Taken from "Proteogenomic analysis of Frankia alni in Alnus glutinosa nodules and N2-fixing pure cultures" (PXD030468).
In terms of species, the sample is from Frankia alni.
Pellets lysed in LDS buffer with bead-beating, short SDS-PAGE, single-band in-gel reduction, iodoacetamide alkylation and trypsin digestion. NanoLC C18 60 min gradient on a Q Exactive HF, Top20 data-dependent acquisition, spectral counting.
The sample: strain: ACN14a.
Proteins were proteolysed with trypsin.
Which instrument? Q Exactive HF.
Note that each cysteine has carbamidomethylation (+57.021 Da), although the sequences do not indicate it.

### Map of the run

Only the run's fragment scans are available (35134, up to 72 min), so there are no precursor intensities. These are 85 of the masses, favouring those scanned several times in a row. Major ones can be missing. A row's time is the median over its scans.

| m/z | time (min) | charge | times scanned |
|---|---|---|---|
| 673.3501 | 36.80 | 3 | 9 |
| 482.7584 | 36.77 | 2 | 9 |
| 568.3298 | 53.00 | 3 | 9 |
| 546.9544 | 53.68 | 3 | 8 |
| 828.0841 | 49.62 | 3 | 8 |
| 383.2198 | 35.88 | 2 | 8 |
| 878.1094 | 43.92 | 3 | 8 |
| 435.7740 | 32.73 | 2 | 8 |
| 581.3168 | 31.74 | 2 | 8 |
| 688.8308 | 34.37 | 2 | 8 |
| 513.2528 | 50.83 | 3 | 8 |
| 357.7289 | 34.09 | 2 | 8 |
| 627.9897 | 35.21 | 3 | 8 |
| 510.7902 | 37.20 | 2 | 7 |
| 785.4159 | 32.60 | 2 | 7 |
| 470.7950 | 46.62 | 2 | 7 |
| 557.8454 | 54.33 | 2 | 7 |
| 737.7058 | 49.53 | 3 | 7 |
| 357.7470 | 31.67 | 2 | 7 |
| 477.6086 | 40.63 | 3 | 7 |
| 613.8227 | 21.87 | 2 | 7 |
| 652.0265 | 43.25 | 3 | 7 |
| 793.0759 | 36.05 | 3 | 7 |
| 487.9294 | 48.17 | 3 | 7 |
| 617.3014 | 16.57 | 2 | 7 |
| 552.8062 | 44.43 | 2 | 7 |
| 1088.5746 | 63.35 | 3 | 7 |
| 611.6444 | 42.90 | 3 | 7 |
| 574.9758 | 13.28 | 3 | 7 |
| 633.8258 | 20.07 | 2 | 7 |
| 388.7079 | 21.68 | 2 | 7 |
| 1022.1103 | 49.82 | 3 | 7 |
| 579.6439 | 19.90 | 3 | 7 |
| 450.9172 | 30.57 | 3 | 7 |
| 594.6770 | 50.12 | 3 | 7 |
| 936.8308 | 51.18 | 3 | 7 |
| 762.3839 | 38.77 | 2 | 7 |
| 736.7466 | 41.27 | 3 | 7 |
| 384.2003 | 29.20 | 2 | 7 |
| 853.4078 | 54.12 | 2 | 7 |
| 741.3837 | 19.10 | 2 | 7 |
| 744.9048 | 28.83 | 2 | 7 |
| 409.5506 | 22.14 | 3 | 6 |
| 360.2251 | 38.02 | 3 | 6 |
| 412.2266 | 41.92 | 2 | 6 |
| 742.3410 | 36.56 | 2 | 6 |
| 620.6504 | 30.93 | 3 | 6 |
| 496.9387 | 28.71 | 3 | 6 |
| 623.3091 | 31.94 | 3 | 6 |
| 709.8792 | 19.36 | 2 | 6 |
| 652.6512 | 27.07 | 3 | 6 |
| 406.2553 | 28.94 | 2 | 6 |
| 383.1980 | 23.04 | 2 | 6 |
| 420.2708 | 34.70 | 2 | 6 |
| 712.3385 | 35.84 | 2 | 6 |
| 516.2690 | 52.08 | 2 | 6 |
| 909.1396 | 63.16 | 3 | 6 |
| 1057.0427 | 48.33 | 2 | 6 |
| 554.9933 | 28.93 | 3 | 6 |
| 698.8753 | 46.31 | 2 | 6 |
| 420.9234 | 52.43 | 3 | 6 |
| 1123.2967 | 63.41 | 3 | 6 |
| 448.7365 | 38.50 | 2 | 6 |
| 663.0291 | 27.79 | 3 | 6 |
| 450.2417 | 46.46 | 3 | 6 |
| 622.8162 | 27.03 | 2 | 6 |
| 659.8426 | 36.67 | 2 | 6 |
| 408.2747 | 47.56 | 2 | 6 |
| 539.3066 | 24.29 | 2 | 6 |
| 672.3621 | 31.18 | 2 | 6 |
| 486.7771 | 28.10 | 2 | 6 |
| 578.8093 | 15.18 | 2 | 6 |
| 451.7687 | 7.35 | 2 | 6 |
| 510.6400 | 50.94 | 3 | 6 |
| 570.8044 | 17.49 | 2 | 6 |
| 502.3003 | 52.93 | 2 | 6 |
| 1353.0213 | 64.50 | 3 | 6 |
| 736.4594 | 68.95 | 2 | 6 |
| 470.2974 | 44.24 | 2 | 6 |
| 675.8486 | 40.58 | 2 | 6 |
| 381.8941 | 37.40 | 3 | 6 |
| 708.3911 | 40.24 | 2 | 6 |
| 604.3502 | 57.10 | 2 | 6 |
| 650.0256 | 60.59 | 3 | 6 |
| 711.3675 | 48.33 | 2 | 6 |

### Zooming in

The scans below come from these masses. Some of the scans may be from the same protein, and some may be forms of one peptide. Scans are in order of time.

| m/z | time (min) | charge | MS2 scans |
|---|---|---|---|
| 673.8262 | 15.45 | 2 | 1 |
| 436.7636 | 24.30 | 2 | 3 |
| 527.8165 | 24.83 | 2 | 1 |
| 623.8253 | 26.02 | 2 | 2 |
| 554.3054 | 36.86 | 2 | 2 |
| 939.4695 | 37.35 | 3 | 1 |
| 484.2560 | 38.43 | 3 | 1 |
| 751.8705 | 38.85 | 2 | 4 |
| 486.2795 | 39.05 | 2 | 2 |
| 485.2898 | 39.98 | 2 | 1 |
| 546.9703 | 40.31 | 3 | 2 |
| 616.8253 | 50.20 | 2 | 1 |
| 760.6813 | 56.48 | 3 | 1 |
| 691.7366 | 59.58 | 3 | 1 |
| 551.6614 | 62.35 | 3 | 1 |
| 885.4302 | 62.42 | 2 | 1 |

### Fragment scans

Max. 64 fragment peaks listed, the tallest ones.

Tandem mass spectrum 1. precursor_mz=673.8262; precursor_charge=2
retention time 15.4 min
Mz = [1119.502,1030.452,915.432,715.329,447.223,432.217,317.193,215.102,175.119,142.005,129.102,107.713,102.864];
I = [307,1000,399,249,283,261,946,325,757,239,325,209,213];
Candidate sequences:
  ARFEQAPDDAAR: 0.90
Fragment annotation: 175.12 (y1); 317.19 (y3); 432.22 (y4); 715.33 (y7); 915.43 (b8); 1030.45 (b9); 1119.50 (y10)

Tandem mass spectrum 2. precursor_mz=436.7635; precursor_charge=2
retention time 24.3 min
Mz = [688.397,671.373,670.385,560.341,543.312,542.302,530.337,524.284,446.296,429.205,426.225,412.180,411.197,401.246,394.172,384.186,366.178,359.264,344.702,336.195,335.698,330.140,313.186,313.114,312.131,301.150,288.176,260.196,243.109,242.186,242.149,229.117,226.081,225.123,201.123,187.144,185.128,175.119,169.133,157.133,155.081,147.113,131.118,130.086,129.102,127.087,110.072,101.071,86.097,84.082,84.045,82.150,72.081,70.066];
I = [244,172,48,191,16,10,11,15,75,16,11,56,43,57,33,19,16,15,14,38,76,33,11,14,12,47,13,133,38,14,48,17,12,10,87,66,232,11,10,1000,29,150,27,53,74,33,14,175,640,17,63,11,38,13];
Candidate sequences: not identified

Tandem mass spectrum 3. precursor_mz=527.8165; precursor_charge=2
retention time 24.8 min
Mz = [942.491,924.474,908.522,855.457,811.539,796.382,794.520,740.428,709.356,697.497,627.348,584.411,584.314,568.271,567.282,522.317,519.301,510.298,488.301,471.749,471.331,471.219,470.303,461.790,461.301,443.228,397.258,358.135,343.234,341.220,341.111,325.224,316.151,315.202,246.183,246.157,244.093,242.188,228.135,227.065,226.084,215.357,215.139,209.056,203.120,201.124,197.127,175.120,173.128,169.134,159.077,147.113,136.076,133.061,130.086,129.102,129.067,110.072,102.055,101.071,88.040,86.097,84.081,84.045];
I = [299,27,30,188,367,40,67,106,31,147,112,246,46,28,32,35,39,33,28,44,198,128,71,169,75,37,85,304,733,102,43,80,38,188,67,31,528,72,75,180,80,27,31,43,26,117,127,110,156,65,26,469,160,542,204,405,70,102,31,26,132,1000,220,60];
Candidate sequences:
  DQNLLKPVK: 0.99
Fragment annotation: 84.05 (imm. Q-NH3); 84.08 (imm. K-NH3); 86.10 (imm. L/I); 88.04 (a1); 101.07 (imm. Q); 129.10 (y1-H2O); 130.09 (y1-NH3); 147.11 (y1); 169.13 (int. PV-CO); 197.13 (int. PV); 226.08 (b2-H2O); 227.07 (b2-NH3); 228.14 (int. NL); 242.19 (int. LK); 244.09 (b2); 246.18 (y2); 325.22 (y3-H2O); 341.11 (b3-NH3); 341.22 (int. NLL); 343.23 (y3); 358.14 (b3); 443.23 (a4); 461.79 (y8-NH3^2+); 470.30 (y8^2+); 471.22 (b4); 471.33 (y4); 519.30 (precursor-NH3^2+); 567.28 (b5-NH3); 584.41 (y5); 697.50 (y6); 794.52 (y7-NH3); 811.54 (y7); 908.52 (b8)
Further peaks fit a co-eluting peptide: ISDLTEHLK, charge 2, m/z 528.29; its peaks: 201.12 (b2); 316.15 (b3); 397.26 (y3); 627.35 (y5); 740.43 (y6); 796.38 (b7); 855.46 (y7); 942.49 (y8)

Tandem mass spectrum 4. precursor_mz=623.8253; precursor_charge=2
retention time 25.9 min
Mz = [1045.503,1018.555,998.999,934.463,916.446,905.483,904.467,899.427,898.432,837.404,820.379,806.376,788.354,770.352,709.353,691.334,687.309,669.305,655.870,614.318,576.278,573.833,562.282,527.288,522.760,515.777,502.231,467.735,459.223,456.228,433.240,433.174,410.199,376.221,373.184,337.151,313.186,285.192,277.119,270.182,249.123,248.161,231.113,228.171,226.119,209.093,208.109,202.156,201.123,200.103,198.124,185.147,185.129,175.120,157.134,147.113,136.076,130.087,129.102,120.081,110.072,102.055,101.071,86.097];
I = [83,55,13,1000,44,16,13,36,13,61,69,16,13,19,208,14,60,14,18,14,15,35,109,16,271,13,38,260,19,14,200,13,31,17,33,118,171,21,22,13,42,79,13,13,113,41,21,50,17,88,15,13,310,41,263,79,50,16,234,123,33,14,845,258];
Candidate sequences:
  LAQPQFEGQTK: 0.99
Fragment annotation: 86.10 (imm. L/I); 101.07 (imm. Q); 102.06 (imm. E); 120.08 (imm. F); 129.10 (y1-H2O); 130.09 (y1-NH3); 147.11 (y1); 157.13 (a2); 185.13 (b2); 198.12 (int. QP-CO); 200.10 (int. AQ); 226.12 (int. QP); 248.16 (y2); 249.12 (int. FE-CO); 277.12 (int. FE); 285.19 (a3); 313.19 (b3); 373.18 (int. PQF); 376.22 (y3); 410.20 (y7-H2O^2+); 433.24 (y4); 459.22 (y8-NH3^2+); 467.74 (y8^2+); 502.23 (int. PQFE); 522.76 (y9-H2O^2+); 562.28 (y5); 687.31 (int. PQFEGQ); 691.33 (y6-H2O); 709.35 (y6); 820.38 (y7-NH3); 837.40 (y7); 916.45 (y8-H2O); 934.46 (y8); 1045.50 (y9-NH3)

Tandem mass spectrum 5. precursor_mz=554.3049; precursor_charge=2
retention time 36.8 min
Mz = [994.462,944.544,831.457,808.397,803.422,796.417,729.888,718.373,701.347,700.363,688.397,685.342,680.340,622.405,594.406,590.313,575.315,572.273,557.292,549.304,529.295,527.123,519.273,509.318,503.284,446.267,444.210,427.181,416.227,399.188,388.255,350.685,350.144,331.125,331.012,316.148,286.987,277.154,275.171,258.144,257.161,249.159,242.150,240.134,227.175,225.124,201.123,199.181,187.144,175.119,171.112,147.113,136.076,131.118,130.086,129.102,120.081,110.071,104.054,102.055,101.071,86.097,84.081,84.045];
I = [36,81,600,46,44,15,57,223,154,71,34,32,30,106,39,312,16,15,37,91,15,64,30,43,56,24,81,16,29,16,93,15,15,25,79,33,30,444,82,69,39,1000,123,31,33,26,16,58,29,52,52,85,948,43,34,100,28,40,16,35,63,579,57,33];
Candidate sequences: unassigned

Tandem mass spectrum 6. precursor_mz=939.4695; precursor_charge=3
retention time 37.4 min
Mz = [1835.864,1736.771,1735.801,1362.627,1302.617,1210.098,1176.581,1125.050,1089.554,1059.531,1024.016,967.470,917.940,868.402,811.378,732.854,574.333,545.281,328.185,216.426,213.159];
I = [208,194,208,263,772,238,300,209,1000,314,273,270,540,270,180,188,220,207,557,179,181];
Candidate sequences:
  LVDAGNEALVVNGTTGESPTTTDAEKAR: 0.90
Fragment annotation: 213.16 (b2); 328.19 (b3); 545.28 (y10^2+); 574.33 (y5); 811.38 (y16^2+); 868.40 (y17^2+); 917.94 (y18^2+); 967.47 (y19^2+); 1024.02 (y20^2+); 1059.53 (y21^2+); 1089.55 (y10); 1176.58 (y11); 1302.62 (y26^2+); 1362.63 (y13); 1735.80 (y17)

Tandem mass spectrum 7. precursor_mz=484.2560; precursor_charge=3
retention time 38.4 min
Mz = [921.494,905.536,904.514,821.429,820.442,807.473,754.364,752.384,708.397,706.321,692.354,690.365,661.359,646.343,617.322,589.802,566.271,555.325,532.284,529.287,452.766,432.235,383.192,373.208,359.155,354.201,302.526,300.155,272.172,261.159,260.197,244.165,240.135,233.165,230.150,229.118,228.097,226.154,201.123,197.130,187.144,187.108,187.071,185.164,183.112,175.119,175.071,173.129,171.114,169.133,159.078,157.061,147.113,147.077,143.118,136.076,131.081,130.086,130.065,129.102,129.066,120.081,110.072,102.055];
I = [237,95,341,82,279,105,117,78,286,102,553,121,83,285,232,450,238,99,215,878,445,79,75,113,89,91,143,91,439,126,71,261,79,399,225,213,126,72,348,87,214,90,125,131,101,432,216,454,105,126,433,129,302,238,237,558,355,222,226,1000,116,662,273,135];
Candidate sequences:
  ASLDAATKYPWAR via the M+1 peak: 0.99
Fragment annotation: 131.08 (a2); 136.08 (imm. Y); 159.08 (b2); 175.12 (y1); 244.17 (a3); 300.16 (int. LDA); 359.16 (int. DAAT); 432.24 (y3); 529.29 (y4); 532.28 (y9^2+); 589.80 (y10^2+); 646.34 (y11^2+); 692.35 (y5); 820.44 (y6); 921.49 (y7)

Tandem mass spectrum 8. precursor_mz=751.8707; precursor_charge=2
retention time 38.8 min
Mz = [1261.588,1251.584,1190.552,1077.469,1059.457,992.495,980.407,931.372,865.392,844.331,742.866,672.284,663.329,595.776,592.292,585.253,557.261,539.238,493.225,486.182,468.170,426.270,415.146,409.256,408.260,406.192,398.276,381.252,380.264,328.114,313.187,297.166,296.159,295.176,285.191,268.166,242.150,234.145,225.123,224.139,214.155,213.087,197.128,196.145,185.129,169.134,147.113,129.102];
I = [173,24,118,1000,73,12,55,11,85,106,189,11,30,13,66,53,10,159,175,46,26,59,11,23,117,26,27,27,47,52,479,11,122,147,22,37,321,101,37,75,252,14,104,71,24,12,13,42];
Candidate sequences: not identified

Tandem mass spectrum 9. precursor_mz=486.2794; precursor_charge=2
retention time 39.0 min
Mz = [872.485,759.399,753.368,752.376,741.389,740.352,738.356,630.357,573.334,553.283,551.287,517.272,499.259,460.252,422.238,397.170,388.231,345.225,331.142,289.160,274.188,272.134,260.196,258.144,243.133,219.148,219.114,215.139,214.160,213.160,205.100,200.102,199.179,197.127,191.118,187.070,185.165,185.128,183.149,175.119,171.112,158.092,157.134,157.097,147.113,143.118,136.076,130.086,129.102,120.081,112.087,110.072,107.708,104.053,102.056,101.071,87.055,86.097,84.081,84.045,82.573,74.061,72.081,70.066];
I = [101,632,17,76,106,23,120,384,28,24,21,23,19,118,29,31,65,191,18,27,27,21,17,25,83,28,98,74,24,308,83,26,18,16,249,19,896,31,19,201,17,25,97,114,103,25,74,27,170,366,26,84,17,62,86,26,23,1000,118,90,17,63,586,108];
Candidate sequences:
  VLEGLDAVR: 0.99
Fragment annotation: 72.08 (imm. V); 84.05 (imm. E-H2O); 86.10 (imm. L/I); 102.06 (imm. E); 112.09 (imm. R-NH3); 143.12 (int. GL-CO); 158.09 (y1-NH3); 171.11 (int. GL); 175.12 (y1); 185.17 (a2); 187.07 (int. EG); 213.16 (b2); 215.14 (int. LE-CO); 243.13 (int. LE); 274.19 (y2); 345.23 (y3); 460.25 (y4); 573.33 (y5); 630.36 (y6); 741.39 (y7-H2O); 759.40 (y7); 872.49 (y8)

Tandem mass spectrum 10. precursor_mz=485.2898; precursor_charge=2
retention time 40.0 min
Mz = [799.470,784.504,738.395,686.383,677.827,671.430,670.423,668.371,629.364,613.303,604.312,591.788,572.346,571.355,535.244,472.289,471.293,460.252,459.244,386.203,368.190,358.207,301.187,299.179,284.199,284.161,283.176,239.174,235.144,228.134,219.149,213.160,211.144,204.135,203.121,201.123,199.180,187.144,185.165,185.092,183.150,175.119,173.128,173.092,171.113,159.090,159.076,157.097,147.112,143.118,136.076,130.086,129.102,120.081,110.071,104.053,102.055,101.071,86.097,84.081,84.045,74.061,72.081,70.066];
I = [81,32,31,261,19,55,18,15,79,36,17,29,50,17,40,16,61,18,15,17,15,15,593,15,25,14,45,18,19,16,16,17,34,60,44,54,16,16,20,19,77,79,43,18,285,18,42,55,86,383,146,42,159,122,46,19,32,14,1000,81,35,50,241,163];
Candidate sequences:
  GLLGGTGLPGK: 0.99
Fragment annotation: 70.07 (imm. P); 74.06 (imm. T); 84.08 (imm. K-NH3); 86.10 (imm. L/I); 129.10 (y1-H2O); 130.09 (y1-NH3); 143.12 (a2); 147.11 (y1); 159.08 (int. GT); 171.11 (b2); 183.15 (int. LP-CO); 204.14 (y2); 211.14 (int. LP); 228.13 (int. LGG); 283.18 (y3-H2O); 284.16 (y3-NH3); 284.20 (b3); 301.19 (y3); 471.29 (y5); 572.35 (y6); 629.36 (y7); 668.37 (y8-H2O); 686.38 (y8); 799.47 (y9)

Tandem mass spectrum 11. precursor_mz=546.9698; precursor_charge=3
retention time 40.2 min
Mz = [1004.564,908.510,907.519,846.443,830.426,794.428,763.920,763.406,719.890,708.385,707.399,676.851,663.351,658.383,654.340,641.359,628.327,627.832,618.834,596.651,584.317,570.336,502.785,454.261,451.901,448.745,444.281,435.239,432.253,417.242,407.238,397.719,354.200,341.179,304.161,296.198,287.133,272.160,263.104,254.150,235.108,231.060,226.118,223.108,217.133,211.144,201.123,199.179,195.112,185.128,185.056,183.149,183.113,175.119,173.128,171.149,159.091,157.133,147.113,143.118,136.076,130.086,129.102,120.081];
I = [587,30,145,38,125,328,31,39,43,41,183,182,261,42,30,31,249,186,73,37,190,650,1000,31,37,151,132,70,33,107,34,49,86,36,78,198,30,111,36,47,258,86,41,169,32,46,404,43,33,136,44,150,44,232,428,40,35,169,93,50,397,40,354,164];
Candidate sequences:
  LSLASYPLSHPVQAR: 0.99
Fragment annotation: 136.08 (imm. Y); 157.13 (int. LA-CO); 173.13 (a2); 175.12 (y1); 183.11 (b2-H2O); 183.15 (int. PL-CO); 185.13 (int. LA); 201.12 (b2); 211.14 (int. PL); 254.15 (int. SLA-H2O); 272.16 (int. SLA); 296.20 (b3-H2O); 354.20 (y6^2+); 397.72 (y7^2+); 435.24 (int. PLSH); 454.26 (y8^2+); 502.79 (y9^2+); 570.34 (y5); 584.32 (y10^2+); 618.83 (y11-H2O^2+); 627.83 (y11^2+); 654.34 (y12-H2O^2+); 663.35 (y12^2+); 707.40 (y6); 719.89 (y13^2+); 763.41 (y14^2+); 794.43 (y7); 907.52 (y8); 1004.56 (y9)

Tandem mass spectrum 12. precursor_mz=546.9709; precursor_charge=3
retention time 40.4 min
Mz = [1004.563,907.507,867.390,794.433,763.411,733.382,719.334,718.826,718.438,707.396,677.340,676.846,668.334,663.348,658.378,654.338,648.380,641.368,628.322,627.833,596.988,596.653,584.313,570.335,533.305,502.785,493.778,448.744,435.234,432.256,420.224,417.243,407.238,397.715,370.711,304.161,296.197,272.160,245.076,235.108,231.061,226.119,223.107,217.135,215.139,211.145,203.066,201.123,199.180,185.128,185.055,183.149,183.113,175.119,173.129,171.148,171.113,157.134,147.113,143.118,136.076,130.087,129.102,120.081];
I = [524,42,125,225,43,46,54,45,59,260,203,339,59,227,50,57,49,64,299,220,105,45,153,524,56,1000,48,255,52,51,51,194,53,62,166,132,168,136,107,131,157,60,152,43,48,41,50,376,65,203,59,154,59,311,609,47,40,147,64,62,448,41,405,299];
The same precursor as scan 11 and at about the same time. Shared peaks include that scan's y7^2+, y8, y9, y9^2+, y10^2+, y11^2+, y12^2+ and y14^2+.
Candidate sequences:
  LSLASYPLSHPVQAR: 0.99
Fragment annotation: 136.08 (imm. Y); 157.13 (int. LA-CO); 173.13 (a2); 175.12 (y1); 183.11 (b2-H2O); 183.15 (int. PL-CO); 185.13 (int. LA); 201.12 (b2); 211.15 (int. PL); 272.16 (int. SLA); 296.20 (b3-H2O); 397.72 (y7^2+); 435.23 (int. PLSH); 493.78 (y9-H2O^2+); 502.79 (y9^2+); 570.34 (y5); 584.31 (y10^2+); 627.83 (y11^2+); 654.34 (y12-H2O^2+); 663.35 (y12^2+); 707.40 (y6); 763.41 (y14^2+); 794.43 (y7); 907.51 (y8); 1004.56 (y9)

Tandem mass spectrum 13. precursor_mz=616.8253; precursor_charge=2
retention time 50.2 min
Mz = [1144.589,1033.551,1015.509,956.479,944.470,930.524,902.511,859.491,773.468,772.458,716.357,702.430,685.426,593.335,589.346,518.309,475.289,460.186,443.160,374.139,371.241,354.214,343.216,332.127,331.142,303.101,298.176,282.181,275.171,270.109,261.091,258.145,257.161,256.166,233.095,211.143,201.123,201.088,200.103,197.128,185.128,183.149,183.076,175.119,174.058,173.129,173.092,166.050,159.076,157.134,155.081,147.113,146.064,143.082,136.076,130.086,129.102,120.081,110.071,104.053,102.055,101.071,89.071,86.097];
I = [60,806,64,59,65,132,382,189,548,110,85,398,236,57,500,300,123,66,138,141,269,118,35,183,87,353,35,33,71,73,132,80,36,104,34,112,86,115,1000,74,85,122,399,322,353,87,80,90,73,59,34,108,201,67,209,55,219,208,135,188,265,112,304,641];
Candidate sequences:
  AQMEALAFPVR: 0.99
Fragment annotation: 86.10 (imm. L/I); 101.07 (imm. Q); 102.06 (imm. E); 104.05 (imm. M); 120.08 (imm. F); 157.13 (int. AL-CO); 173.09 (int. EA-CO); 175.12 (y1); 183.08 (b2-NH3); 185.13 (int. AL); 197.13 (int. PV); 200.10 (b2); 201.09 (int. EA); 233.10 (int. ME-CO); 256.17 (int. ALA); 257.16 (y2-NH3); 261.09 (int. ME); 331.14 (b3); 332.13 (int. MEA); 354.21 (y3-NH3); 371.24 (y3); 443.16 (b4-NH3); 460.19 (b4); 518.31 (y4); 589.35 (y5); 702.43 (y6); 773.47 (y7); 902.51 (y8); 1033.55 (y9); 1144.59 (y10-NH3)

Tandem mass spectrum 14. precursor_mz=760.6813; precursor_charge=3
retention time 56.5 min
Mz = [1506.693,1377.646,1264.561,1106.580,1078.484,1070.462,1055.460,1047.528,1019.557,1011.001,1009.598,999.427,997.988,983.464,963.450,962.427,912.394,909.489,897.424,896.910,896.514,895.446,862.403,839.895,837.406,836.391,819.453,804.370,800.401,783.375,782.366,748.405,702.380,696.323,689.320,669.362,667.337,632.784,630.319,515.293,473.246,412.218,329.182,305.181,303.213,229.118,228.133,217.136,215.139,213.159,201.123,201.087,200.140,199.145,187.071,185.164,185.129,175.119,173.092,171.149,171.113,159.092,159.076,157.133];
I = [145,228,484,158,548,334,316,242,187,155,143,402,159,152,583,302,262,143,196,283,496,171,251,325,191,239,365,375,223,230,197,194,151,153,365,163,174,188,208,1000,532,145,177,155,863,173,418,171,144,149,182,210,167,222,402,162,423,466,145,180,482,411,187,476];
Candidate sequences:
  GLGEMNATELWDTTMDPDKR: 0.99
Fragment annotation: 159.08 (int. GE-CO); 159.09 (imm. W); 171.11 (b2); 173.09 (int. AT); 175.12 (y1); 187.07 (int. GE); 200.14 (a3); 228.13 (b3); 303.21 (y2); 515.29 (y4); 630.32 (y5); 632.78 (y10^2+); 689.32 (y11^2+); 804.37 (y13^2+); 839.90 (y14^2+); 862.40 (y7); 896.91 (y15^2+); 962.43 (y16^2+); 963.45 (y8); 1055.46 (y18^2+); 1078.48 (y9); 1264.56 (y10); 1377.65 (y11); 1506.69 (y12)

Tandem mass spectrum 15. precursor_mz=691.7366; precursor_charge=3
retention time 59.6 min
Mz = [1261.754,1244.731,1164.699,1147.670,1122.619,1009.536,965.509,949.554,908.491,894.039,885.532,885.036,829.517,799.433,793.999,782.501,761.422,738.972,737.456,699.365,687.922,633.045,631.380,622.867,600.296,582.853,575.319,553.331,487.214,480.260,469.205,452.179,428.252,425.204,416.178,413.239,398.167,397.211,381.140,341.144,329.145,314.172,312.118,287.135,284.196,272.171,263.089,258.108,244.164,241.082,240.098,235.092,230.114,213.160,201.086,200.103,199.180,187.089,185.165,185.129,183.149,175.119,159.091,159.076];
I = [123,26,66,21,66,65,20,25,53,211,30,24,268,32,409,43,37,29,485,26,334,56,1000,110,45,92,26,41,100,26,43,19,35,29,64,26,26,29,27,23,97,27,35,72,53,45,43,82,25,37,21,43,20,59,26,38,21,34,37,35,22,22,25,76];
Candidate sequences: no confident match

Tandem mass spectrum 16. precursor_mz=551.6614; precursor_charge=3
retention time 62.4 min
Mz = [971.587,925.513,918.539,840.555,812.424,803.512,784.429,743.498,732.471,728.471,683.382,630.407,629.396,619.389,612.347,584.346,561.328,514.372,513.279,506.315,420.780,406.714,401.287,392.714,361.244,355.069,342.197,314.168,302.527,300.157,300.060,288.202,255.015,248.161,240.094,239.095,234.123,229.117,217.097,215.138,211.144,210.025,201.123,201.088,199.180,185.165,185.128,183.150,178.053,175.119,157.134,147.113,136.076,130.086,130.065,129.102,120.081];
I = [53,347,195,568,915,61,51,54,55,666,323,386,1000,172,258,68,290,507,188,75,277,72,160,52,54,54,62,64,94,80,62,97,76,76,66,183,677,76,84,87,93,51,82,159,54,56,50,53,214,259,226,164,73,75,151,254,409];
Candidate sequences:
  QREVVAELVDLLLR: 0.99
Fragment annotation: 175.12 (y1); 201.09 (int. AE); 201.12 (int. EV-CO); 229.12 (int. EV); 288.20 (y2); 300.16 (int. VAE); 342.20 (b6^2+); 401.29 (y3); 406.71 (b7^2+); 513.28 (b4); 514.37 (y4); 612.35 (b5); 629.40 (y5); 683.38 (b6); 728.47 (y6); 784.43 (a7); 812.42 (b7); 925.51 (b8)

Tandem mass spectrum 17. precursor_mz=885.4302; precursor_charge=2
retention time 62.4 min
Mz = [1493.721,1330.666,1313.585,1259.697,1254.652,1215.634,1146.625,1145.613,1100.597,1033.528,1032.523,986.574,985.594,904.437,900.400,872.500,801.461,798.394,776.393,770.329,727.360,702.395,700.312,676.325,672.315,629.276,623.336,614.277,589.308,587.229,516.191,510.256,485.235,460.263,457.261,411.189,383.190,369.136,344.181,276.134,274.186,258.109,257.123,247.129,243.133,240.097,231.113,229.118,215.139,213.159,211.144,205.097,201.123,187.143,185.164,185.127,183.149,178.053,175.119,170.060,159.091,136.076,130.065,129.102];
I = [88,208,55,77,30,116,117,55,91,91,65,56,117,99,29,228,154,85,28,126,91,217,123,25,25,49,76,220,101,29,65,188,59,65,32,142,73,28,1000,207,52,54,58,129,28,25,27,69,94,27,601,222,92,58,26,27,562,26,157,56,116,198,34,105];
Candidate sequences:
  FGAYDDDLAVLEWVR via the M+1 peak: 0.99
Fragment annotation: 136.08 (imm. Y); 159.09 (imm. W); 175.12 (y1); 205.10 (b2); 274.19 (y2); 276.13 (b3); 460.26 (y3); 589.31 (y4); 702.40 (y5); 801.46 (y6); 872.50 (y7); 985.59 (y8); 1100.60 (y9); 1215.63 (y10); 1330.67 (y11); 1493.72 (y12)

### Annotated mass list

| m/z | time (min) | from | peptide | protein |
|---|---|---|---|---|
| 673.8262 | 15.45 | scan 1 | ARFEQAPDDAAR | Deoxyguanosinetriphosphate triphosphohydrolase (Q0RP60) |
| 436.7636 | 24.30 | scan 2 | not assigned | - |
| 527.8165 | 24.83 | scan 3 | DQNLLKPVK | gyrB |
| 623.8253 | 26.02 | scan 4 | LAQPQFEGQTK | gyrB |
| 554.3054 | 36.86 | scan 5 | not assigned | - |
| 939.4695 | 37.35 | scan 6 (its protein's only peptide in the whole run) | LVDAGNEALVVNGTTGESPTTTDAEKAR | dapA (rests on one peptide) |
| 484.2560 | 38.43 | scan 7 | ASLDAATKYPWAR via the M+1 peak | Deoxyguanosinetriphosphate triphosphohydrolase (Q0RP60) |
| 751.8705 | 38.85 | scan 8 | not assigned | - |
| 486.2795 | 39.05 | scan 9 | VLEGLDAVR | gyrB |
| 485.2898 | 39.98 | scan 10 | GLLGGTGLPGK | gyrB |
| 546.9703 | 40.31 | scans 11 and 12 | LSLASYPLSHPVQAR | Uncharacterized protein (Q0RJ80) |
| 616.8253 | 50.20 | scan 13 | AQMEALAFPVR | Uncharacterized protein (Q0RJ80) |
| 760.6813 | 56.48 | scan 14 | GLGEMNATELWDTTMDPDKR | gyrB |
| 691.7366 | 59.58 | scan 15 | not assigned | - |
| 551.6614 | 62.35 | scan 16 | QREVVAELVDLLLR | Deoxyguanosinetriphosphate triphosphohydrolase (Q0RP60) |
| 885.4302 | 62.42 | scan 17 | FGAYDDDLAVLEWVR via the M+1 peak | Deoxyguanosinetriphosphate triphosphohydrolase (Q0RP60) |

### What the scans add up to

- Scans 1, 7, 16 and 17: 4 peptides of Deoxyguanosinetriphosphate triphosphohydrolase (FRAAL2024, Q0RP60). These scans cover residues 80-92, 103-117, 280-293 and 305-316 of its 348 residues.
- Scans 3, 4, 9, 10 and 14: 5 peptides of DNA gyrase subunit B (gyrB, Q0RUP2). These scans cover residues 22-30, 309-317, 344-354, 413-423 and 593-612 of its 656 residues.
- Scans 11, 12 and 13: 2 peptides of Uncharacterized protein (FRAAL3789, Q0RJ80). These scans cover residues 10-24 and 138-148 of its 195 residues.